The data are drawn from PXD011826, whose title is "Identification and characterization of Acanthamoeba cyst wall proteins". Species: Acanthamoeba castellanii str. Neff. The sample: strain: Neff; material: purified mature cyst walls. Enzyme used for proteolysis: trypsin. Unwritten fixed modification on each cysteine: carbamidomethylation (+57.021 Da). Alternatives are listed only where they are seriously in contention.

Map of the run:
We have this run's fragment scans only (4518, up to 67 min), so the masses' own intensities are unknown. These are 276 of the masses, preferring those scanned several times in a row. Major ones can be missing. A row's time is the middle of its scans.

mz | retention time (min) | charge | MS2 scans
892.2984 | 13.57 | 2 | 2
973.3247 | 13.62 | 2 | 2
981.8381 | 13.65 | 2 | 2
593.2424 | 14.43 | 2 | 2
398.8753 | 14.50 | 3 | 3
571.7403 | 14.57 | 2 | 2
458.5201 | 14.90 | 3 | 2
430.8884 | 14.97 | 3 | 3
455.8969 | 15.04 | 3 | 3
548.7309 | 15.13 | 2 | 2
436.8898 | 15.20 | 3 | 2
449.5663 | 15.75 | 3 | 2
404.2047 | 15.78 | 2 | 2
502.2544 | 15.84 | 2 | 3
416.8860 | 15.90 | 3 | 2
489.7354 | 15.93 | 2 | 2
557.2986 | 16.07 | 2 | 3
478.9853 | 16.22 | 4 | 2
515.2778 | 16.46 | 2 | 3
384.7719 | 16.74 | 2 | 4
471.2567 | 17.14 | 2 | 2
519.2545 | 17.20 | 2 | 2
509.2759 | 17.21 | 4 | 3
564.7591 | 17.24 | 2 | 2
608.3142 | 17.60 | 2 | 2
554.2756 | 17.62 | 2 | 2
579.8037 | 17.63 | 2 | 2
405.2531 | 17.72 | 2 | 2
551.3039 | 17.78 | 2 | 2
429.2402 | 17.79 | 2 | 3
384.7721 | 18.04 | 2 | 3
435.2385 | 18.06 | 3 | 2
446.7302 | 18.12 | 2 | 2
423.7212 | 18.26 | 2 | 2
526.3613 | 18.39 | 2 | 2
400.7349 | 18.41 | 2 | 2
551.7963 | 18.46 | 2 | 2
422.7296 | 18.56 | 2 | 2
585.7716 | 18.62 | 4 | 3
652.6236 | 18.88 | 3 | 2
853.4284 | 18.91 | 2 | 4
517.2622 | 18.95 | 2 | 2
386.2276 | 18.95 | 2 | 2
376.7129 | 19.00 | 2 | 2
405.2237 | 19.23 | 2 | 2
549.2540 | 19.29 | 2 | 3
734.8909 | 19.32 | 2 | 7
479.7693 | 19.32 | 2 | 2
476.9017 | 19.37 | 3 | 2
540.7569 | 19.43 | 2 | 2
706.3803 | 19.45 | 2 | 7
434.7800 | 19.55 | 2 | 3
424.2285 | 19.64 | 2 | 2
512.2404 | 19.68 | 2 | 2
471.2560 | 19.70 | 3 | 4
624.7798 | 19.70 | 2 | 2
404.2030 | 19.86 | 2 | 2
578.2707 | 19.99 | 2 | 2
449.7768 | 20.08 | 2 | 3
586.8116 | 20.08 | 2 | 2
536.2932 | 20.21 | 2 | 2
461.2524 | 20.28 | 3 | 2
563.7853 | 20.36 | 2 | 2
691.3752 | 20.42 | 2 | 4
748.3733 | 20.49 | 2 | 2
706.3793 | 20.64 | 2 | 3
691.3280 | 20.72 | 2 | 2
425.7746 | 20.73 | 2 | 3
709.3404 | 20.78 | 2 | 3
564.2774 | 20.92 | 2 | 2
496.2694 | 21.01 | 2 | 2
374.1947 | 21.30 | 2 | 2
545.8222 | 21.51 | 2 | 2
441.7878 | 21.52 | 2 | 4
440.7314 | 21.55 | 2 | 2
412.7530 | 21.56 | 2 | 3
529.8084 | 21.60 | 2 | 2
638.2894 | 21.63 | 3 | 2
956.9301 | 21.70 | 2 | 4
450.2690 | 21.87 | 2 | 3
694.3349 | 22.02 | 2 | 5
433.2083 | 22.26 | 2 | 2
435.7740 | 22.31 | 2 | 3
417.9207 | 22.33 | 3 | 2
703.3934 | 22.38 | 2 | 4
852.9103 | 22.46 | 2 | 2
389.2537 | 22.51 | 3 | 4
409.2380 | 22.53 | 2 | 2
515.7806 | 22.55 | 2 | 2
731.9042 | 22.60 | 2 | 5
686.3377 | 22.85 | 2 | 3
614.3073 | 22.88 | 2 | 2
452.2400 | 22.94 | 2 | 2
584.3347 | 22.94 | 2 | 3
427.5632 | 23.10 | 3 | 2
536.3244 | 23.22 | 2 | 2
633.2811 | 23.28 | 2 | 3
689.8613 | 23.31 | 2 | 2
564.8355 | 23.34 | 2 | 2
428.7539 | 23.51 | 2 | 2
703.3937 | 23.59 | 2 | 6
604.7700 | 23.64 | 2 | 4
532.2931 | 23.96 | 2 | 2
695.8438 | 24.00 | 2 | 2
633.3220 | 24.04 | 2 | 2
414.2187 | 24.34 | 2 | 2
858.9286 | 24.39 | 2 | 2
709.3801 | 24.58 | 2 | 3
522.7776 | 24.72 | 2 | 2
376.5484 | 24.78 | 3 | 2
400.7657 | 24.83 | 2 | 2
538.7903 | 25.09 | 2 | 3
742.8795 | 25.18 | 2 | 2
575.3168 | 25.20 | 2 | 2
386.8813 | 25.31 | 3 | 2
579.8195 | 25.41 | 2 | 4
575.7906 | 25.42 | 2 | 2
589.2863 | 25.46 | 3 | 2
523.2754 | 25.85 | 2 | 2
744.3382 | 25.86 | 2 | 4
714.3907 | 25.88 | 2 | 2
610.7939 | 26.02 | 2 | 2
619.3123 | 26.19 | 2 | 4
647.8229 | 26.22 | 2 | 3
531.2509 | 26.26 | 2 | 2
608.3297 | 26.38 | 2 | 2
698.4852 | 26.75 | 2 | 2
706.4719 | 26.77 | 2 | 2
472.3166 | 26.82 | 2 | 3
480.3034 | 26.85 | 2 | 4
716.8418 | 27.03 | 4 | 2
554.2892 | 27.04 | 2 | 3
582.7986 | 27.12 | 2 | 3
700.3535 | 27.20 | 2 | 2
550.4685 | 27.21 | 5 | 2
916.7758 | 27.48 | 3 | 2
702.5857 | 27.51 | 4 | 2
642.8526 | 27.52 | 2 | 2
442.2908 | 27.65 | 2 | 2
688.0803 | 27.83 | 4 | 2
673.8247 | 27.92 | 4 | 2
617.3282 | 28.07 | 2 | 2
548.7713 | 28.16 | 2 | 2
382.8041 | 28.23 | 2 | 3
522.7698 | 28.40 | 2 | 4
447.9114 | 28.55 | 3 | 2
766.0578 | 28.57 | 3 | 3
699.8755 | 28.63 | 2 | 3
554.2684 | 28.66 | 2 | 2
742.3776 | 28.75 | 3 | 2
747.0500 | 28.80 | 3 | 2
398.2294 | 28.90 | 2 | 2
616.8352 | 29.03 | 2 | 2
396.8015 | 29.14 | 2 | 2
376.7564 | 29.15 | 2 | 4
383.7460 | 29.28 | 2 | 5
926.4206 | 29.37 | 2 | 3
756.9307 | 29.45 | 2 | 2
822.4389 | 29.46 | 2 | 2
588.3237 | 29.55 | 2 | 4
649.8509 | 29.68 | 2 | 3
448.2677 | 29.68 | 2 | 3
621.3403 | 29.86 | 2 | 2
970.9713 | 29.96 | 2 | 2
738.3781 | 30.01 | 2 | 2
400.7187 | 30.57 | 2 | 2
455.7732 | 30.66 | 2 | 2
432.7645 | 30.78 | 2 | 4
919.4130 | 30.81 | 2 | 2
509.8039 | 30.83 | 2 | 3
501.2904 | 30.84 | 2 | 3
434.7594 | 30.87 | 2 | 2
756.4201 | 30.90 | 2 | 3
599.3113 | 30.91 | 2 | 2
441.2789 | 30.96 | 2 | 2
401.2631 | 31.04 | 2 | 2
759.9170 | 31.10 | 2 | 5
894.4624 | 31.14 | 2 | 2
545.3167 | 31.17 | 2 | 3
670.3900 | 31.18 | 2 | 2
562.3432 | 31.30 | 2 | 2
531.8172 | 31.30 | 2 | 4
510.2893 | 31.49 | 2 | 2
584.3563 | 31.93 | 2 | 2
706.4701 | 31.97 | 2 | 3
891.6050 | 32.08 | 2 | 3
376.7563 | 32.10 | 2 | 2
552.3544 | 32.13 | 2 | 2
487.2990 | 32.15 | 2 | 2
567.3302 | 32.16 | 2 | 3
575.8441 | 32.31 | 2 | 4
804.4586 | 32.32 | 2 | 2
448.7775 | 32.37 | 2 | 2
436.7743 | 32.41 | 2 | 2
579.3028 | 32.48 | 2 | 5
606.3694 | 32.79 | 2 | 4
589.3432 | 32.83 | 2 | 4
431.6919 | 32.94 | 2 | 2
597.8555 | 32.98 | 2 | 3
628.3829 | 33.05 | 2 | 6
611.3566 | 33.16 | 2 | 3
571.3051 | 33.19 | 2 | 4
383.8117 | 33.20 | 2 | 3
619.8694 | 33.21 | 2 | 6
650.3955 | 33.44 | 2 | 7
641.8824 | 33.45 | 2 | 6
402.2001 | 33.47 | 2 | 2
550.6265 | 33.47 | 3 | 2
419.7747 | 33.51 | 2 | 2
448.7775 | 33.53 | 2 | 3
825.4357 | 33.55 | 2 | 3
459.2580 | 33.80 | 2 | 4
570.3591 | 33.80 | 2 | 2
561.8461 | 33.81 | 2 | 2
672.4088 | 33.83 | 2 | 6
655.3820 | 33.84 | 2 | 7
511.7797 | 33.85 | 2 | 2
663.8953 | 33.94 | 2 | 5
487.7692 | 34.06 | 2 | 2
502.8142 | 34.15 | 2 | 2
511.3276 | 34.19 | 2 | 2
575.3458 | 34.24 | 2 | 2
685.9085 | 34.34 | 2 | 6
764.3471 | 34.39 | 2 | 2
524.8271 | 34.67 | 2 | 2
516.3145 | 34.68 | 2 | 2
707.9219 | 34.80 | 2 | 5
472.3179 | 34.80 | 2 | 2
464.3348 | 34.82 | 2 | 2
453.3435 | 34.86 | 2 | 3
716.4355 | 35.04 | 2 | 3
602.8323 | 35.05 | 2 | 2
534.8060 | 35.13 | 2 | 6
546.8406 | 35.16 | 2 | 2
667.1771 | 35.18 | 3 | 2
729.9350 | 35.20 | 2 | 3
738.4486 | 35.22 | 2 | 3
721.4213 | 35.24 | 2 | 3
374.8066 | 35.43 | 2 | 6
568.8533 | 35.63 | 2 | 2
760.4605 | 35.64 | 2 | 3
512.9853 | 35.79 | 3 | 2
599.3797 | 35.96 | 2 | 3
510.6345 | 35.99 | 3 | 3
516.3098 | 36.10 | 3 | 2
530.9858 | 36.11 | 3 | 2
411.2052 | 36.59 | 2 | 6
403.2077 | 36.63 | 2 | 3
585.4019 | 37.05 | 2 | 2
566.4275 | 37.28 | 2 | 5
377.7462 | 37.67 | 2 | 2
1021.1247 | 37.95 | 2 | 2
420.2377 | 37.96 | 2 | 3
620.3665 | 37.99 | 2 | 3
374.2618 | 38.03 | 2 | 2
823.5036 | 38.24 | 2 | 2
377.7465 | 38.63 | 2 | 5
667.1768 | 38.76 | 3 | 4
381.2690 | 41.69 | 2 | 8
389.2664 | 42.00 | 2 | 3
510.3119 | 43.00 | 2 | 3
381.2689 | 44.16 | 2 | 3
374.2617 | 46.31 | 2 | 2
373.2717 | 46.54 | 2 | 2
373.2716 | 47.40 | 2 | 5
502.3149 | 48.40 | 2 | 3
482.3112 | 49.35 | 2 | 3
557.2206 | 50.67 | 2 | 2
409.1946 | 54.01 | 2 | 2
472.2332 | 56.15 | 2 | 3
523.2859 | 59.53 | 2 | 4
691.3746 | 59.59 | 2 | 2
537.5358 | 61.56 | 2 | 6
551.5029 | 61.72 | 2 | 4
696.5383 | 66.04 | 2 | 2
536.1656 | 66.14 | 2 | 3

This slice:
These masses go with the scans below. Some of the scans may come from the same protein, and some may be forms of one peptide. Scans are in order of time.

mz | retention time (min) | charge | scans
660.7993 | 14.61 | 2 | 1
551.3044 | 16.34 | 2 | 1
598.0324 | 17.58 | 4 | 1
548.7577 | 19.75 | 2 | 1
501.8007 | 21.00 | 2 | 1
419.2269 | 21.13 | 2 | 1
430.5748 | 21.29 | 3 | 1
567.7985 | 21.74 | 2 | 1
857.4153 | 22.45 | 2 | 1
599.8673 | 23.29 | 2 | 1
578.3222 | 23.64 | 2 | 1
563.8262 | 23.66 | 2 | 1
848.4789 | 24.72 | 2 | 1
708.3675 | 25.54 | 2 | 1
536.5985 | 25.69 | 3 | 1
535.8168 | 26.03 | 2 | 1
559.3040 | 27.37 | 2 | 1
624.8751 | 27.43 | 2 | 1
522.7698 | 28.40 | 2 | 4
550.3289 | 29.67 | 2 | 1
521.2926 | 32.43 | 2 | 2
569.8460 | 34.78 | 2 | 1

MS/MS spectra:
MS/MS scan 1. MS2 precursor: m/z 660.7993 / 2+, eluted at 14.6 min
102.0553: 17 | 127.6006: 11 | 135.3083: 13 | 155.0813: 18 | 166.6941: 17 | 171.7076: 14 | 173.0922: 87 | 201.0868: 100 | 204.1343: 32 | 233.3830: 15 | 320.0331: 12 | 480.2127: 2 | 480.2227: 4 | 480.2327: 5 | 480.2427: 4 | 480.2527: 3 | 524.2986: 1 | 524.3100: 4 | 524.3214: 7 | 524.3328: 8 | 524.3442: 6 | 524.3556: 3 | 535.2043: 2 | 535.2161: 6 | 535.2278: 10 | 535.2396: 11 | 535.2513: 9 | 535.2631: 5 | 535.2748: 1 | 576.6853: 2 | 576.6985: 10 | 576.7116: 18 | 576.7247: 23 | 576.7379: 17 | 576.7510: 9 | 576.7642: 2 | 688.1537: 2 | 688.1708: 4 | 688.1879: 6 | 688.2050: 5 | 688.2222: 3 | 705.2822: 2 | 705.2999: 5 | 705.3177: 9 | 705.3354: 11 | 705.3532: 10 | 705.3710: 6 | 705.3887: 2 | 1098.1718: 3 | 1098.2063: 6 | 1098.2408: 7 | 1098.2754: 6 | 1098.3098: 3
Ions assigned: 102.0553 is immonium E, 173.0922 is a2, 201.0868 is b2, 204.1343 is y2, 535.2396 is y5, 705.3354 is y7
Candidates: {"AEAESQAVDTDGK": "90%"}

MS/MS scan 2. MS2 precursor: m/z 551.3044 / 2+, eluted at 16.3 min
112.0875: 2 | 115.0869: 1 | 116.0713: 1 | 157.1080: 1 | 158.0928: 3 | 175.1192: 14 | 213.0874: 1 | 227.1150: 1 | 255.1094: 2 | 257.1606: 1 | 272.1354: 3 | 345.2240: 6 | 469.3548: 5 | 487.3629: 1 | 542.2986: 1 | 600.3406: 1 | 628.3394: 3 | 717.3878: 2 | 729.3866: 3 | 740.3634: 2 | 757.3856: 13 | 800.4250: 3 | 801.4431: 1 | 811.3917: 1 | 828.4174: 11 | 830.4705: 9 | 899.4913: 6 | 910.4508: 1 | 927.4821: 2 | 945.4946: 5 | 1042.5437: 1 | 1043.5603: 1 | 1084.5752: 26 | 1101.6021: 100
Ions assigned: 112.0875 is immonium R-NH3, 157.1080 is y1-H2O, 158.0928 is y1-NH3, 175.1192 is y1, 255.1094 is b2-NH3, 257.1606 is y2-NH3, 272.1354 is b2, 345.2240 is y3, 542.2986 is prec-H2O++, 600.3406 is a6, 628.3394 is b6, 717.3878 is y7, 729.3866 is a7, 740.3634 is b7-NH3, 757.3856 is b7, 800.4250 is a8, 811.3917 is b8-NH3, 828.4174 is b8, 830.4705 is y8, 899.4913 is a9, 910.4508 is b9-NH3, 927.4821 is b9, 945.4946 is y9, 1101.6021 is prec
Candidates: {"RDLATAEAVR": "99%"}

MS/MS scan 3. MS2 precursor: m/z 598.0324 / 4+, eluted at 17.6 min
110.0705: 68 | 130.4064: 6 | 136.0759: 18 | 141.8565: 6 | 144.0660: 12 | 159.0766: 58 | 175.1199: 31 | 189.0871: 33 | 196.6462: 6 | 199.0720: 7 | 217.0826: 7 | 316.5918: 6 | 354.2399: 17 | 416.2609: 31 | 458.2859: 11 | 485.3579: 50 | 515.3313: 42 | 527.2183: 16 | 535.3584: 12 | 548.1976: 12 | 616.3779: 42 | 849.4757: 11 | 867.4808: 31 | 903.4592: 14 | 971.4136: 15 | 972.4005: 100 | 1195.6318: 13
Ions assigned: 110.0705 is immonium H, 159.0766 is int(GT), 175.1199 is y1, 189.0871 is a2, 199.0720 is b2-H2O, 217.0826 is b2, 416.2609 is y4, 515.3313 is y5, 527.2183 is b16+++, 548.1976 is b10++, 616.3779 is y6, 849.4757 is y9-H2O, 867.4808 is y9
Candidates: {"DTDCNGHGTHVAGTVGGHTVGIAR": "90%"}

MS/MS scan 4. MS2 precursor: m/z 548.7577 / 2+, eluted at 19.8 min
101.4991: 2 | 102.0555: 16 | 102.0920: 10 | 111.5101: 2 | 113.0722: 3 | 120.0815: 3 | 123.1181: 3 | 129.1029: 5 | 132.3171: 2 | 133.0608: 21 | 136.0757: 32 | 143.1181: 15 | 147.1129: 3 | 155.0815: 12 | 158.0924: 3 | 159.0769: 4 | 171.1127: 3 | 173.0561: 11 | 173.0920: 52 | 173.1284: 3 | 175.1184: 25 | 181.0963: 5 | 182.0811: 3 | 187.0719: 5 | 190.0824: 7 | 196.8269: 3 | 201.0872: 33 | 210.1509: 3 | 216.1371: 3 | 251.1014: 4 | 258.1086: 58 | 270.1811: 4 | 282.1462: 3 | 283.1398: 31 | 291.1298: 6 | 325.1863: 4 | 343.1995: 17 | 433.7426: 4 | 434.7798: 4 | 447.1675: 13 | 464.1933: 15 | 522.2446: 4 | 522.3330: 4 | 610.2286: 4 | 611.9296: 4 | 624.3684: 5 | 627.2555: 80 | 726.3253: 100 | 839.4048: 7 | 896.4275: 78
Ions assigned: 102.0555 is immonium E, 136.0757 is immonium Y, 143.1181 is int(GL-CO), 158.0924 is y1-NH3, 159.0769 is int(EG-CO), 171.1127 is int(GL), 173.0920 is a2, 175.1184 is y1, 187.0719 is int(EG), 201.0872 is b2, 258.1086 is b3, 270.1811 is int(GLV), 447.1675 is y3-NH3, 464.1933 is y3, 610.2286 is y4-NH3, 627.2555 is y4, 726.3253 is y5, 839.4048 is y6, 896.4275 is y7
Candidates: {"AEGLVYCER": "99%"}

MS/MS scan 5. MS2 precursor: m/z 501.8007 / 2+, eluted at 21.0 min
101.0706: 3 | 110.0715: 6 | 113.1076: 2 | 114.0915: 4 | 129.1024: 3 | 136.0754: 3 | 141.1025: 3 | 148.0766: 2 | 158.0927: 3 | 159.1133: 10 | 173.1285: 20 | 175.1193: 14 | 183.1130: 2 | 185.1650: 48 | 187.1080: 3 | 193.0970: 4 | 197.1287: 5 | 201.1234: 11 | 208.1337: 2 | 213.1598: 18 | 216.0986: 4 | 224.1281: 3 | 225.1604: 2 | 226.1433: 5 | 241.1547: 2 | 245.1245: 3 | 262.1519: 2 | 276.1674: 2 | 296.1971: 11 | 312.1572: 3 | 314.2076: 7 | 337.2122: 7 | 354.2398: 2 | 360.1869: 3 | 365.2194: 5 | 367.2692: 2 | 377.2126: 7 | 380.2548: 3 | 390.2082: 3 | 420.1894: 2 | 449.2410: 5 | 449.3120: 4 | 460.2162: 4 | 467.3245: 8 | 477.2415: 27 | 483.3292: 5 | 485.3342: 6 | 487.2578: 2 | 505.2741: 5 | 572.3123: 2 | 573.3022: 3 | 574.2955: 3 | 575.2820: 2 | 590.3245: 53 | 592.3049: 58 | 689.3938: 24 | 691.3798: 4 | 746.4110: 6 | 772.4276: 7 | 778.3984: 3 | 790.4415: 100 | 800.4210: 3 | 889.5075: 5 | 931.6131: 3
Ions assigned: 101.0706 is immonium Q, 158.0927 is y1-NH3, 173.1285 is int(VT-CO), 175.1193 is y1, 183.1130 is int(VT-H2O), 185.1650 is a2, 201.1234 is int(VT), 213.1598 is b2, 216.0986 is int(SQ), 245.1245 is y2-NH3, 262.1519 is y2, 296.1971 is b3-H2O, 314.2076 is b3, 390.2082 is y3, 460.2162 is y4-NH3, 477.2415 is y4, 572.3123 is y5-H2O, 573.3022 is y5-NH3, 590.3245 is y5, 689.3938 is y6, 772.4276 is y7-H2O, 790.4415 is y7, 889.5075 is y8
Candidates: {"LVTVISQSR": "99%"}

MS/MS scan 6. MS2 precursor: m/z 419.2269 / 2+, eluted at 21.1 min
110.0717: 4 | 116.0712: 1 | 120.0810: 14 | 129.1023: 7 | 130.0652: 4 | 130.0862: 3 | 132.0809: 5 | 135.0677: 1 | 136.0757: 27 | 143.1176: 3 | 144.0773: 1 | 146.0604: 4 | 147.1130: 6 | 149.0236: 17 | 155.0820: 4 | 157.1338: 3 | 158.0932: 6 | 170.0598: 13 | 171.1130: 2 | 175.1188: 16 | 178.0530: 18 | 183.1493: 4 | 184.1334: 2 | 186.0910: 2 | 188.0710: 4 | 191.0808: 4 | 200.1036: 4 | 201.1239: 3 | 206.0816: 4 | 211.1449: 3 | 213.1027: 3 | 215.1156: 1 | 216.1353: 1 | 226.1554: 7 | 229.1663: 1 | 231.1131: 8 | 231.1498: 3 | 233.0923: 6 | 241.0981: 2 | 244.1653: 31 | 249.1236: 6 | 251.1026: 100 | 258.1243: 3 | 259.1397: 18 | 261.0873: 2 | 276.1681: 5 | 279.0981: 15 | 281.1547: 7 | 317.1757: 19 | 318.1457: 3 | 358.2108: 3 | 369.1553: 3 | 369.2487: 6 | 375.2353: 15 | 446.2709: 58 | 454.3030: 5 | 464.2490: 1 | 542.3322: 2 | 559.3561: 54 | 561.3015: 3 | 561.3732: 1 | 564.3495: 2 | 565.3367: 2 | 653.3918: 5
Ions assigned: 136.0757 is immonium Y, 143.1176 is int(AV-CO), 158.0932 is y1-NH3, 171.1130 is int(AV), 175.1188 is y1, 201.1239 is int(VT), 251.1026 is a2, 259.1397 is y2-NH3, 261.0873 is b2-H2O, 276.1681 is y2, 279.0981 is b2, 358.2108 is y3-NH3, 375.2353 is y3, 446.2709 is y4, 542.3322 is y5-NH3, 559.3561 is y5
Candidates: {"DYLAVTR": "99%"}

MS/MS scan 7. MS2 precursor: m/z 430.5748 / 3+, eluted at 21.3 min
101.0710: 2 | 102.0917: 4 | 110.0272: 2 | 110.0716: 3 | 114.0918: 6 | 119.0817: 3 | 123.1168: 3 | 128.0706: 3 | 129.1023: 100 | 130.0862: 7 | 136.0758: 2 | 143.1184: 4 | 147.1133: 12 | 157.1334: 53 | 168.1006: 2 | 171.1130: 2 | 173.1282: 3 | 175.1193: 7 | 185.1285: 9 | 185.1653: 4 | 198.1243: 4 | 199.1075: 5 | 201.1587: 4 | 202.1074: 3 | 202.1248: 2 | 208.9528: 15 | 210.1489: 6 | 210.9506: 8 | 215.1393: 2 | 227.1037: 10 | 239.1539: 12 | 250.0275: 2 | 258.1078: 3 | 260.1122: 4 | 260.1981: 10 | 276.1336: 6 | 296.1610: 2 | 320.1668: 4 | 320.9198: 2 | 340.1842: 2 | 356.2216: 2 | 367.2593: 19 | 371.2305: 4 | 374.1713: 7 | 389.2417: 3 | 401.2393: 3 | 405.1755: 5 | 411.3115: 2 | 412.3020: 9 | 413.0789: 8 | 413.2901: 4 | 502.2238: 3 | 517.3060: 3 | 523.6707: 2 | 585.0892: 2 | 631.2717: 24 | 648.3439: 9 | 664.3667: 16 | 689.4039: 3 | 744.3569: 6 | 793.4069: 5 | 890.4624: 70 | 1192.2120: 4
Ions assigned: 101.0710 is immonium Q, 129.1023 is y1-H2O, 130.0862 is y1-NH3, 147.1133 is y1, 157.1334 is a2, 185.1285 is b2, 260.1981 is y2, 371.2305 is y3-H2O, 374.1713 is int(PEF), 389.2417 is y3, 405.1755 is int(EFQ), 517.3060 is y4, 631.2717 is int(PEFQE), 664.3667 is y5, 744.3569 is int(PEFQEI), 793.4069 is y6, 890.4624 is y7
Candidates: {"ALSKPEFQEIK": "99%"}

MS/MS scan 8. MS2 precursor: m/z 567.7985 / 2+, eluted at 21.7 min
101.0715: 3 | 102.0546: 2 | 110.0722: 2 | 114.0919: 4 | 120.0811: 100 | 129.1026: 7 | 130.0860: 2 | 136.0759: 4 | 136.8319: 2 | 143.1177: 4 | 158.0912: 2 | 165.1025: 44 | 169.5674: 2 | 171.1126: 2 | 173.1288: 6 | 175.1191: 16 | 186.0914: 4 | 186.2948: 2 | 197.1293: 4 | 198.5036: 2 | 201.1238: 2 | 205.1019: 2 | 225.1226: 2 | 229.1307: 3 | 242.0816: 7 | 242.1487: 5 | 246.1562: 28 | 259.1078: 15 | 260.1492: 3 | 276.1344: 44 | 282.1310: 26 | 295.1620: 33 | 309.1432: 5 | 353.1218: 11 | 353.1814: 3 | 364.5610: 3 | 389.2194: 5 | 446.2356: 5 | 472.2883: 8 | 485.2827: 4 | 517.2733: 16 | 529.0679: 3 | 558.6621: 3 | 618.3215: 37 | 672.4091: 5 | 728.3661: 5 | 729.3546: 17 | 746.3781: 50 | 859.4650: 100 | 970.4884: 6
Ions assigned: 101.0715 is immonium Q, 102.0546 is immonium E, 120.0811 is immonium F, 158.0912 is y1-NH3, 175.1191 is y1, 229.1307 is y2-NH3, 242.1487 is int(QL), 246.1562 is y2, 259.1078 is b2-NH3, 276.1344 is b2, 389.2194 is b3, 446.2356 is y4, 517.2733 is b4, 618.3215 is b5, 728.3661 is y7-H2O, 729.3546 is y7-NH3, 746.3781 is y7, 859.4650 is y8, 970.4884 is y9-NH3
Candidates: {"FQLQTAAEAR": "99%"}

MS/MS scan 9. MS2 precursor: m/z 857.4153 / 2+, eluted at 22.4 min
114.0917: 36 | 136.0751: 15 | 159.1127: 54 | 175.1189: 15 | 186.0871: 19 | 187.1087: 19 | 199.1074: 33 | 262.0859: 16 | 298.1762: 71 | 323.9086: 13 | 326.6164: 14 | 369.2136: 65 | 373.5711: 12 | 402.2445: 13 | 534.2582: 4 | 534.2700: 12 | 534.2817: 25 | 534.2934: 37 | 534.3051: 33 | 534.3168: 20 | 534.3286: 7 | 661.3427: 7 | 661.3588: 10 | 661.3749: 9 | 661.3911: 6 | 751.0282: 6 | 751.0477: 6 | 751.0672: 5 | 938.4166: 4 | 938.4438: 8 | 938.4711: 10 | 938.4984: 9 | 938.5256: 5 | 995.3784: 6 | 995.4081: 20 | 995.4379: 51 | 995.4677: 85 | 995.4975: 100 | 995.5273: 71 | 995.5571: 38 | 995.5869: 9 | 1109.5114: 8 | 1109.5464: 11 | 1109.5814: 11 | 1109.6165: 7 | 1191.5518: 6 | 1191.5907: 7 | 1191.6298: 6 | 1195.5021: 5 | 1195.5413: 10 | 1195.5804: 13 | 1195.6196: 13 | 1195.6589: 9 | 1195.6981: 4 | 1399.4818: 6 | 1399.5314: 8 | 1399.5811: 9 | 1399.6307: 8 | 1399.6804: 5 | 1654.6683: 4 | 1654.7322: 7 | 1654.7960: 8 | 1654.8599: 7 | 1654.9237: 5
Ions assigned: 136.0751 is immonium Y, 159.1127 is a2, 175.1189 is y1, 187.1087 is b2, 402.2445 is y3, 661.3588 is y6, 938.4711 is y9, 995.4975 is y10, 1195.6196 is y12
Candidates: {"SVANM(ox)SLGGGYSATLNR": "90%"}

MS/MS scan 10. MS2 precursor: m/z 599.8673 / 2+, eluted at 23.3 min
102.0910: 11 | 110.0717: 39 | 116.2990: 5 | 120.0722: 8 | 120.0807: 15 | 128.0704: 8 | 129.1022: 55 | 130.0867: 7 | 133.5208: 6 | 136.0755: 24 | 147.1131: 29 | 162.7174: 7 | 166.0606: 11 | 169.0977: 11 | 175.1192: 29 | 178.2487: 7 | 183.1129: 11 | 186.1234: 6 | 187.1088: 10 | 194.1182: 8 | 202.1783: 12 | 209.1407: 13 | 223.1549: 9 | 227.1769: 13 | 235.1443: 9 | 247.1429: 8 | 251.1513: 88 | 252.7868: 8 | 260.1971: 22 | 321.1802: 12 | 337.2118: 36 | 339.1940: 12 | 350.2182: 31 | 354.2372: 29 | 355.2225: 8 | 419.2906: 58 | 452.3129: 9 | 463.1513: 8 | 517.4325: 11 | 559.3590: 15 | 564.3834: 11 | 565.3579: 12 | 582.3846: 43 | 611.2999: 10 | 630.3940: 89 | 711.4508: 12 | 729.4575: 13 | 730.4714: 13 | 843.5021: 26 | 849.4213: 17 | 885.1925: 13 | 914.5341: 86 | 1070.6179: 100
Ions assigned: 169.0977 is b2-NH3, 175.1192 is y1, 186.1234 is b2, 559.3590 is y5, 630.3940 is y6, 711.4508 is y7-H2O, 729.4575 is y7, 843.5021 is y8, 914.5341 is y9, 1070.6179 is y11
Candidates: {"KGVANVAAISLR": "99%"}

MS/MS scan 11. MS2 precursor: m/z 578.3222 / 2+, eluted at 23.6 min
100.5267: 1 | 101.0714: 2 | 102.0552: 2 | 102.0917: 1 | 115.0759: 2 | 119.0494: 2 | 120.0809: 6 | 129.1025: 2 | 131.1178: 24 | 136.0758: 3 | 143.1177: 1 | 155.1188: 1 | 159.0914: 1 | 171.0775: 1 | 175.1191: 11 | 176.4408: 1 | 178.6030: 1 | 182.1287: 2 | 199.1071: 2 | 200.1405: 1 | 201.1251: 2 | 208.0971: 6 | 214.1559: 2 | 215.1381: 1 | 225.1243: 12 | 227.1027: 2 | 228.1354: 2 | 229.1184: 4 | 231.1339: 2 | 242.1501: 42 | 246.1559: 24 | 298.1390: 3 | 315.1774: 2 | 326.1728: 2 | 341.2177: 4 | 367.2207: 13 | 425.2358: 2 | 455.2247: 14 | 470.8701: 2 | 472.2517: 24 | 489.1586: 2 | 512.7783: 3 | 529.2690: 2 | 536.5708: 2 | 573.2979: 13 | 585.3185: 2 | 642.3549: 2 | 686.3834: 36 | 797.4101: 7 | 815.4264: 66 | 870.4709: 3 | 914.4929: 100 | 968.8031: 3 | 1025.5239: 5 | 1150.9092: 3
Ions assigned: 101.0714 is immonium Q, 102.0552 is immonium E, 175.1191 is y1, 199.1071 is int(TP), 200.1405 is int(QV-CO), 201.1251 is int(VE-CO), 214.1559 is a2, 215.1381 is int(LT), 225.1243 is b2-NH3, 227.1027 is int(PE), 228.1354 is int(QV), 229.1184 is int(VE), 242.1501 is b2, 246.1559 is y2, 298.1390 is int(PEA), 341.2177 is b3, 455.2247 is y4-NH3, 472.2517 is y4, 512.7783 is y9-H2O++, 573.2979 is y5, 686.3834 is y6, 797.4101 is y7-H2O, 815.4264 is y7, 914.4929 is y8, 1025.5239 is y9-NH3
Candidates: {"IQVELTPEAR": "99%"}

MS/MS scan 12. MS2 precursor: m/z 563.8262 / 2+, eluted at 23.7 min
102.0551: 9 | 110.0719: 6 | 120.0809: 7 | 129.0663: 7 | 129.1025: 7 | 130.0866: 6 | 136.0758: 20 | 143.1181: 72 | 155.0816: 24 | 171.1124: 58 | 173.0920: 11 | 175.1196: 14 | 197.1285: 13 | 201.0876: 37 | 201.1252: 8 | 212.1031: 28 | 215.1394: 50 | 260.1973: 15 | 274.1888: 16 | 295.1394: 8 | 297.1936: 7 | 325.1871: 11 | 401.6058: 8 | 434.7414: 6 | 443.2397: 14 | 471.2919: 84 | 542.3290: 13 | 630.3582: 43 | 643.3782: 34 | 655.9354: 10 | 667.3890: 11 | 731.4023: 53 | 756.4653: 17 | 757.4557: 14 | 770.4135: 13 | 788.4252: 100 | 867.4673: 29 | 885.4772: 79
Ions assigned: 102.0551 is immonium E, 129.1025 is y1-H2O, 130.0866 is y1-NH3, 143.1181 is a2, 171.1124 is b2, 260.1973 is y2, 325.1871 is int(PNI), 434.7414 is y8-NH3++, 471.2919 is y4, 542.3290 is y5, 643.3782 is y6, 756.4653 is y7, 867.4673 is b9
Candidates: {"AVAELTAPNIK": "95%"}

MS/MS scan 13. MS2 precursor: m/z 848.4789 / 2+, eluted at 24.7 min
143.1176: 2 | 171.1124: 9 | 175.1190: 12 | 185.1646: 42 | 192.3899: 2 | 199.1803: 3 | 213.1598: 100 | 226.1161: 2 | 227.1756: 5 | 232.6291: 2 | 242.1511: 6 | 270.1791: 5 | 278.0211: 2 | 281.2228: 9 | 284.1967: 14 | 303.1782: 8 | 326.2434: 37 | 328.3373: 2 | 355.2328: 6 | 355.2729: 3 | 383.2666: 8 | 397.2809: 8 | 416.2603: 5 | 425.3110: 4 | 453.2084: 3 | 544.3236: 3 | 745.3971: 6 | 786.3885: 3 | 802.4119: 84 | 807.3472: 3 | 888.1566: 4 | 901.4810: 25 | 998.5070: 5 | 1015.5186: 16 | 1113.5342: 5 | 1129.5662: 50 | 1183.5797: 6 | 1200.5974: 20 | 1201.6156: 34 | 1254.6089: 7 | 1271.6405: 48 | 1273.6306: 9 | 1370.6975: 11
Ions assigned: 143.1176 is int(VA-CO), 171.1124 is int(VA), 175.1190 is y1, 185.1646 is a2, 199.1803 is int(LI-CO), 213.1598 is b2, 227.1756 is int(LI), 242.1511 is int(QL), 284.1967 is int(IVA), 303.1782 is y2, 326.2434 is b3, 355.2328 is int(IVAA), 397.2809 is int(LIVA), 416.2603 is y3, 425.3110 is b4, 544.3236 is y4, 745.3971 is y6, 802.4119 is y7, 901.4810 is y8, 998.5070 is y9-NH3, 1015.5186 is y9, 1129.5662 is y10, 1183.5797 is y11-NH3, 1200.5974 is y11, 1254.6089 is y12-NH3, 1271.6405 is y12, 1370.6975 is y13
Candidates: {"VLIVAANNVGSNQLQR": "99%"}

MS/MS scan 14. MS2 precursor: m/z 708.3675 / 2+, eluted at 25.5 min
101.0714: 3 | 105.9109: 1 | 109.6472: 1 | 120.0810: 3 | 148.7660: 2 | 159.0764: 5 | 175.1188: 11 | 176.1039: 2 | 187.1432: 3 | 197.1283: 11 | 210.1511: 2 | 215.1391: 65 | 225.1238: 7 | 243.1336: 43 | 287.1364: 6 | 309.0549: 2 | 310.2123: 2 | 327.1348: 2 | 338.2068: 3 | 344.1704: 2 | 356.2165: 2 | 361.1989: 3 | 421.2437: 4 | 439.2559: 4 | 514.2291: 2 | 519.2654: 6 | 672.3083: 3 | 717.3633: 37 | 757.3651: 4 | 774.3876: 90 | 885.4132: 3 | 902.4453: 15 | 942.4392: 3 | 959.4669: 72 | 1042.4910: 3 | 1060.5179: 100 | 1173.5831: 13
Ions assigned: 101.0714 is immonium Q, 159.0764 is int(TG), 175.1188 is y1, 215.1391 is a2, 225.1238 is b2-H2O, 243.1336 is b2, 287.1364 is int(TGQ), 338.2068 is b3-H2O, 344.1704 is y2-NH3, 356.2165 is b3, 361.1989 is y2, 439.2559 is b4-H2O, 519.2654 is y4, 717.3633 is y6, 757.3651 is y7-NH3, 774.3876 is y7, 885.4132 is y8-NH3, 902.4453 is y8, 942.4392 is y9-NH3, 959.4669 is y9, 1060.5179 is y10
Candidates: {"ELITGQGPTSAWR": "99%"}

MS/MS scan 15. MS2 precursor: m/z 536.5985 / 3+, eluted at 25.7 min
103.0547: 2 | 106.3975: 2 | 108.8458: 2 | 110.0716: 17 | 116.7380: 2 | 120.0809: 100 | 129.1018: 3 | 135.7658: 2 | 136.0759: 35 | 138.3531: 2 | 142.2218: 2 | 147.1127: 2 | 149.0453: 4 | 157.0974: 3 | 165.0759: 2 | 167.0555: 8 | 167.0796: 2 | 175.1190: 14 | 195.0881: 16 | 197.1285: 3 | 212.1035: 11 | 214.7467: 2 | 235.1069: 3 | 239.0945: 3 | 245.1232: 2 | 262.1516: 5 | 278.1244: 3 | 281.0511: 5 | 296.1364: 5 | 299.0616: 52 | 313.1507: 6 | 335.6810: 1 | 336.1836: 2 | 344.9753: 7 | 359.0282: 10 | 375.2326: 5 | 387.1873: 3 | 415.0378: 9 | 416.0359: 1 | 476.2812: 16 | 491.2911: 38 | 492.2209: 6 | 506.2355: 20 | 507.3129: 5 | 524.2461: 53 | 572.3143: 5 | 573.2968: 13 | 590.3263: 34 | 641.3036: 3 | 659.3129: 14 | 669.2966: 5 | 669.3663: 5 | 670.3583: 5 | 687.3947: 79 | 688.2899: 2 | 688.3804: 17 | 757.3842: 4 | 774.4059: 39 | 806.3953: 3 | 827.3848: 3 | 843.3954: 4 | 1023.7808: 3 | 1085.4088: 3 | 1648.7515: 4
Ions assigned: 110.0716 is immonium H, 120.0809 is immonium F, 136.0759 is immonium Y, 175.1190 is y1, 195.0881 is b2, 212.1035 is int(PN), 235.1069 is int(FS), 245.1232 is y2-NH3, 262.1516 is y2, 278.1244 is b3-H2O, 296.1364 is b3, 313.1507 is int(PNT), 335.6810 is y6-NH3++, 375.2326 is y3, 387.1873 is int(GTLD), 476.2812 is y4, 506.2355 is b5-H2O, 524.2461 is b5, 572.3143 is y5-H2O, 573.2968 is y5-NH3, 590.3263 is y5, 669.2966 is b6-H2O, 669.3663 is y6-H2O, 670.3583 is y6-NH3, 757.3842 is y7-NH3, 774.4059 is y7
Candidates: {"HGTLDYFSPNTISR": "99%"}

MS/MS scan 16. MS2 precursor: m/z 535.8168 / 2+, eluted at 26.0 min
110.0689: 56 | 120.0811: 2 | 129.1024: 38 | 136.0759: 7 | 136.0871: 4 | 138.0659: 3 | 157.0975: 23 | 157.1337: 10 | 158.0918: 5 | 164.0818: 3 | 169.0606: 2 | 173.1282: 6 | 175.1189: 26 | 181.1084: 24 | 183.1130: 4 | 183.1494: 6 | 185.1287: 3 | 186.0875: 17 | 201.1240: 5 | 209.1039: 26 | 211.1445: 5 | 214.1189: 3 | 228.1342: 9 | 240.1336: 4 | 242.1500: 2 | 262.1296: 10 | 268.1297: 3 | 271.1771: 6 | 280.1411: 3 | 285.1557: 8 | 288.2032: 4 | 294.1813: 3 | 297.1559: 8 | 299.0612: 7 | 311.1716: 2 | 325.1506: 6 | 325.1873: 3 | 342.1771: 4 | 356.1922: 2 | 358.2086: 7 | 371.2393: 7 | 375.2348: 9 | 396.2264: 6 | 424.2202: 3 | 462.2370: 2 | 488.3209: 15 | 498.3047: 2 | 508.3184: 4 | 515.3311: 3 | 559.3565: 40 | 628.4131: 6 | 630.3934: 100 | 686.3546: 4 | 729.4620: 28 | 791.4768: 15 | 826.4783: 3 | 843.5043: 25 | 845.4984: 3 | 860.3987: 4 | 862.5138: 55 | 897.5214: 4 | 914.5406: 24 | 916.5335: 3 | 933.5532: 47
Relative to scan 10, this peptide measures about 128.10 Da lighter. Shared peaks include scan 10's y1, y5, y6, y7, y8 and y9.
Ions assigned: 129.1024 is a2, 157.0975 is b2, 157.1337 is int(AI-CO), 158.0918 is y1-NH3, 173.1282 is int(IS-CO), 175.1189 is y1, 183.1130 is int(IS-H2O), 185.1287 is int(AI), 186.0875 is int(AN), 201.1240 is int(IS), 214.1189 is int(NV), 228.1342 is b3, 242.1500 is int(VAA), 271.1771 is y2-NH3, 285.1557 is int(VAN), 288.2032 is y2, 325.1506 is b4-NH3, 342.1771 is b4, 356.1922 is int(ANVA), 358.2086 is y3-NH3, 375.2348 is y3, 424.2202 is b5-NH3, 488.3209 is y4, 498.3047 is y10-H2O++, 559.3565 is y5, 630.3934 is y6, 729.4620 is y7, 826.4783 is y8-NH3, 843.5043 is y8, 897.5214 is y9-NH3, 914.5406 is y9
Candidates: {"GVANVAAISLR": "99%"}

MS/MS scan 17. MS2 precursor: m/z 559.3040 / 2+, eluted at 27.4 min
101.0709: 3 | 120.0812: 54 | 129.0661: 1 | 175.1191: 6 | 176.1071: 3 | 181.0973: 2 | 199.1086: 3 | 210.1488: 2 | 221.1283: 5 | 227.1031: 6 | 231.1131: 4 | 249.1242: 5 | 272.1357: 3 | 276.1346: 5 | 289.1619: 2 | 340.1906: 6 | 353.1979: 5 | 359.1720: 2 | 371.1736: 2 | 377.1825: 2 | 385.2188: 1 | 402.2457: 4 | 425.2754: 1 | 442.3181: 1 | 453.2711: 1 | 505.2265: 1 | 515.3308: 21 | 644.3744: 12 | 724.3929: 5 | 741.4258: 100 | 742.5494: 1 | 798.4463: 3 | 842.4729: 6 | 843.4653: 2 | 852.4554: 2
Ions assigned: 101.0709 is a2, 120.0812 is immonium F, 129.0661 is b2, 175.1191 is y1, 181.0973 is int(TP-H2O), 199.1086 is int(TP), 221.1283 is int(FT-CO), 227.1031 is int(PE), 231.1131 is int(FT-H2O), 249.1242 is int(FT), 272.1357 is y2-NH3, 276.1346 is b3, 289.1619 is y2, 359.1720 is b4-H2O, 377.1825 is b4, 385.2188 is y3-NH3, 402.2457 is y3, 453.2711 is int(PELL), 515.3308 is y4, 644.3744 is y5, 724.3929 is y6-NH3, 741.4258 is y6, 842.4729 is y7
Candidates: {"GAFTPELLNR": "99%"}

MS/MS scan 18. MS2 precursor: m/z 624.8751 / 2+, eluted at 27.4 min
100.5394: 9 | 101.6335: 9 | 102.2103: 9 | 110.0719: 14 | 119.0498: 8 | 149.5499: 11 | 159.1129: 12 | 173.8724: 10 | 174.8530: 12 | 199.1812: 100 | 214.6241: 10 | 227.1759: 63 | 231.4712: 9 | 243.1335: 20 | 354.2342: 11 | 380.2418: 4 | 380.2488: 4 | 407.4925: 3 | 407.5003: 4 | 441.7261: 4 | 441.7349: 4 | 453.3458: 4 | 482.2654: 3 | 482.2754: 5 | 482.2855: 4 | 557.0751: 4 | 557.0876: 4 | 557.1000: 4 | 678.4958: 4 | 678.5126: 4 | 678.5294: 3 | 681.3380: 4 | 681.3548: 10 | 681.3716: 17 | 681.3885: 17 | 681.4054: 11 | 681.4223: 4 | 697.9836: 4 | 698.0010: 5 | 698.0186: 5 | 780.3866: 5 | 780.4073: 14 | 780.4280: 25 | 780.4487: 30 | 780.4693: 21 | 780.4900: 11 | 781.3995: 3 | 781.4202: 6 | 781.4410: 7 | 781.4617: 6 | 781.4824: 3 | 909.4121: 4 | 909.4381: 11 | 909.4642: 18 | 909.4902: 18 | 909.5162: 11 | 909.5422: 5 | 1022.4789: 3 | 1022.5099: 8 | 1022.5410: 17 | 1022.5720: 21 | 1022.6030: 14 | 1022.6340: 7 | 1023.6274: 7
Ions assigned: 110.0719 is immonium H, 199.1812 is a2, 227.1759 is b2, 482.2855 is y4, 681.3716 is y6, 780.4487 is y7, 909.4902 is y8, 1022.5720 is y9
Candidates: {"LILEVAQHLGR": "99%"}

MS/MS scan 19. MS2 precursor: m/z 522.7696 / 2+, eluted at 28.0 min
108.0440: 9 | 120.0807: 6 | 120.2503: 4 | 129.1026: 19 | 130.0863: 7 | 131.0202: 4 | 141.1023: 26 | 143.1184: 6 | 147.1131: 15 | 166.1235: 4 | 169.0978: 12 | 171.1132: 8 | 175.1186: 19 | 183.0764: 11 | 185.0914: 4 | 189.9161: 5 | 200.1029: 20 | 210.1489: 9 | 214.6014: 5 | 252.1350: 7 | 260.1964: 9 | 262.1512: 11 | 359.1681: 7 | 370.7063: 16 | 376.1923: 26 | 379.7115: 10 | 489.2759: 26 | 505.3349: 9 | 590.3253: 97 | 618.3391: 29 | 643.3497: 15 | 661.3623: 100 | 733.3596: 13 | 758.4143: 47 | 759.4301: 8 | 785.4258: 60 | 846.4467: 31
Ions assigned: nothing assigned
Candidates: no confident match

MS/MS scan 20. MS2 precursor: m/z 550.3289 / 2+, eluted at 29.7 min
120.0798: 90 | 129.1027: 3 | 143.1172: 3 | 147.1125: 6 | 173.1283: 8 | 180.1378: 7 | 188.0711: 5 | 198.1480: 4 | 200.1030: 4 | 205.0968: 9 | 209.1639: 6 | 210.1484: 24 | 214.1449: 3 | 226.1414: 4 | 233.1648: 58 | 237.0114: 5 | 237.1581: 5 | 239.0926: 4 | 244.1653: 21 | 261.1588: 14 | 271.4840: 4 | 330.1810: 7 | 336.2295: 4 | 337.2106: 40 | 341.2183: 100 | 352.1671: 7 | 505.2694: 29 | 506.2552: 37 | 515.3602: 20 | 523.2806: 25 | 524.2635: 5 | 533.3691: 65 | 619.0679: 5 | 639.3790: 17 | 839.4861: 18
Ions assigned: 120.0798 is immonium F, 129.1027 is y1-H2O, 147.1125 is y1, 233.1648 is a2, 244.1653 is y2, 261.1588 is b2, 330.1810 is b3-H2O, 341.2183 is y3, 639.3790 is y6, 839.4861 is y8
Candidates: {"FLSIGIQPPK": "80%", "anything else": "20%"}

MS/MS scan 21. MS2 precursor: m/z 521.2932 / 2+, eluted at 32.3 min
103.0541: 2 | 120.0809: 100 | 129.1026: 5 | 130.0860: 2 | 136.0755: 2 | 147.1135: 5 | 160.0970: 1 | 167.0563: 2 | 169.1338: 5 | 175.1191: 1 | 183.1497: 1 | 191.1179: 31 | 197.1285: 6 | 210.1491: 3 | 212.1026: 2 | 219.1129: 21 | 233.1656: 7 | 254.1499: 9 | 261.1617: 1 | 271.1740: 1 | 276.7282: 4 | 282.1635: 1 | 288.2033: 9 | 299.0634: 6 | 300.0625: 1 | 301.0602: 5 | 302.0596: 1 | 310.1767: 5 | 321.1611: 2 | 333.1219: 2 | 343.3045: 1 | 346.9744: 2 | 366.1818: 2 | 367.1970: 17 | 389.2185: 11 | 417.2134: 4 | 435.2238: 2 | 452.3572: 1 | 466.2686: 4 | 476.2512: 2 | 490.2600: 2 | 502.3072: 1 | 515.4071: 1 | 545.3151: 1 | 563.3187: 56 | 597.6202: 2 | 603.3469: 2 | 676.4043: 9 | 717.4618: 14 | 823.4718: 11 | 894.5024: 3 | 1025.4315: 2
Ions assigned: 120.0809 is immonium F, 129.1026 is y1-H2O, 130.0860 is y1-NH3, 136.0755 is immonium Y, 147.1135 is y1, 169.1338 is int(PV-CO), 191.1179 is a2, 197.1285 is int(PV), 219.1129 is b2, 233.1656 is int(FL-CO), 254.1499 is int(PVG), 261.1617 is int(FL), 282.1635 is y5++, 310.1767 is y2, 366.1818 is b3, 367.1970 is y3, 417.2134 is int(PVGY), 466.2686 is y4, 563.3187 is y5, 676.4043 is y6, 823.4718 is y7, 894.5024 is y8
Candidates: {"FAFLPVGYK": "99%"}

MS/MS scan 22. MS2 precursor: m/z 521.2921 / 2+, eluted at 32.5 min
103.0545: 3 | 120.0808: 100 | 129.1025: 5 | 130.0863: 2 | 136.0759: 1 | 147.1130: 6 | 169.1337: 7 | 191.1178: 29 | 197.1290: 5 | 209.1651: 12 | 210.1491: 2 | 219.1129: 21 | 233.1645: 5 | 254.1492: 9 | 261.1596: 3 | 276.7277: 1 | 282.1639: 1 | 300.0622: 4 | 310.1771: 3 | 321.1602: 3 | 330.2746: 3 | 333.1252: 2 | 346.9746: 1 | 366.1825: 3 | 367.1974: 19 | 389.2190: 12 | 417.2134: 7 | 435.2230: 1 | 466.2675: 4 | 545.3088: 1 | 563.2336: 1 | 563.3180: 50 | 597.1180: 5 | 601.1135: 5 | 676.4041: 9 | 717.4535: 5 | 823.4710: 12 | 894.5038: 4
The same precursor as scan 21 and at about the same time. Recurring here: scan 21's y2, y3, y4, y5, y5++, y6, y7 and y8.
Ions assigned: 120.0808 is immonium F, 129.1025 is y1-H2O, 130.0863 is y1-NH3, 136.0759 is immonium Y, 147.1130 is y1, 169.1337 is int(PV-CO), 191.1178 is a2, 197.1290 is int(PV), 219.1129 is b2, 233.1645 is int(FL-CO), 254.1492 is int(PVG), 261.1596 is int(FL), 282.1639 is y5++, 310.1771 is y2, 366.1825 is b3, 367.1974 is y3, 417.2134 is int(PVGY), 466.2675 is y4, 563.3180 is y5, 676.4041 is y6, 823.4710 is y7, 894.5038 is y8
Candidates: {"FAFLPVGYK": "99%"}

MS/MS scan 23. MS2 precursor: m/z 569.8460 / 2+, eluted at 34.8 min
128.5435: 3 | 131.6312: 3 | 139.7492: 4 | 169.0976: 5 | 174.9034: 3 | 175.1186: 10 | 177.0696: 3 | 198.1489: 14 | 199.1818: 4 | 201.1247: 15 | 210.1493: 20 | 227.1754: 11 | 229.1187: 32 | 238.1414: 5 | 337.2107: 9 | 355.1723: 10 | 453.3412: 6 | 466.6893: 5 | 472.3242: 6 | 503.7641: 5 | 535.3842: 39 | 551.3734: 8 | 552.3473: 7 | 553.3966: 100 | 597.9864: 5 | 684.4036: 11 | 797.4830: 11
Ions assigned: 175.1186 is y1, 201.1247 is a2, 229.1187 is b2, 472.3242 is y4, 552.3473 is y5-NH3, 684.4036 is y6, 797.4830 is y7
Candidates: {"IDILDPALLR": "99%"}

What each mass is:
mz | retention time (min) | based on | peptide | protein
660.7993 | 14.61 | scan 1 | AEAESQAVDTDGK | ATP synthase subunit beta (L8GXZ0)
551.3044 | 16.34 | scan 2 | RDLATAEAVR | Inner membrane component domain-containing protein (L8HJ72)
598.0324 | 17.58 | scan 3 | DTDCNGHGTHVAGTVGGHTVGIAR | Peptidase S8 and S53 subtilisin kexin sedolisin, putative (L8GS49)
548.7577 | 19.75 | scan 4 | AEGLVYCER | CBS domain containing protein (L8GM13)
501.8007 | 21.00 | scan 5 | LVTVISQSR | CBS domain containing protein (L8H720)
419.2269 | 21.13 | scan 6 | DYLAVTR | CBS domain containing protein (L8GM13)
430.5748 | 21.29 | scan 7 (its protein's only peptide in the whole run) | ALSKPEFQEIK | Dynamin domain containing protein (L8HLM2) (rests on one peptide)
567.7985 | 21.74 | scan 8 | FQLQTAAEAR | Mitochondrial 2oxodicarboxylate carrier 1, putative (L8GVG8)
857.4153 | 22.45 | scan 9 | SVANM(ox)SLGGGYSATLNR | Peptidase S8 and S53 subtilisin kexin sedolisin, putative (L8GS49)
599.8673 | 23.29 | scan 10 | KGVANVAAISLR | Ribosomal protein L10, putative (L8GPQ3)
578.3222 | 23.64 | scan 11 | IQVELTPEAR | ATPase with chaperone activity, putative (L8GZ67)
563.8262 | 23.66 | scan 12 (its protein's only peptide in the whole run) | AVAELTAPNIK | Coatomer subunit alpha (L8GEB3) (rests on one peptide)
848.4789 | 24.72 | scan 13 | VLIVAANNVGSNQLQR | Ribosomal protein L10, putative (L8GPQ3)
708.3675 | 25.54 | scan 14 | ELITGQGPTSAWR | DJ1/PfpI superfamily protein (L8GVK7)
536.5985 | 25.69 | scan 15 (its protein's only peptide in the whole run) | HGTLDYFSPNTISR | I/LWEQ domain containing protein (L8HEA2) (rests on one peptide)
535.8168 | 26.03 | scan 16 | GVANVAAISLR | Ribosomal protein L10, putative (L8GPQ3)
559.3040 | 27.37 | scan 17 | GAFTPELLNR | ATPase with chaperone activity, putative (L8GZ67)
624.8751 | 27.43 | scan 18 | LILEVAQHLGR | ATP synthase subunit beta (L8GXZ0)
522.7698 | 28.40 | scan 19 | unlabelled | -
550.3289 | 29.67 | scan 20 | FLSIGIQPPK (uncertain) | 26S protease regulatory subunit 6a, putative (L8GQP5), if the peptide is right
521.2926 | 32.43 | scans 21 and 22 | FAFLPVGYK | Inner membrane component domain-containing protein (L8HJ72)
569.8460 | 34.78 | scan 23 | IDILDPALLR | 26S protease regulatory subunit 6a, putative (L8GQP5)

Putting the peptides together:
- Scans 1 and 18: 2 peptides of ATP synthase subunit beta (ACA1_367940, L8GXZ0). These scans cover residues 64-76 and 110-120 of its 681 residues.
- Scans 2, 21 and 22: 2 peptides of Inner membrane component domain-containing protein (ACA1_289930, L8HJ72). These scans cover residues 89-97 and 185-194 of its 210 residues.
- Scans 3 and 9: 2 peptides of Peptidase S8 and S53 subtilisin kexin sedolisin, putative (ACA1_222700, L8GS49). These scans cover residues 187-210 and 249-265 of its 413 residues.
- Scans 4 and 6: 2 peptides of CBS domain containing protein (ACA1_077280, L8GM13). These scans cover residues 249-255 and 264-272 of its 318 residues.
- Scans 10, 13 and 16: 3 peptides of Ribosomal protein L10, putative (ACA1_271380, L8GPQ3). These scans cover residues 28-43 and 218-229 of its 329 residues.
- Scans 11 and 17: 2 peptides of ATPase with chaperone activity, putative (ACA1_369850, L8GZ67). These scans cover residues 629-638 and 673-682 of its 785 residues.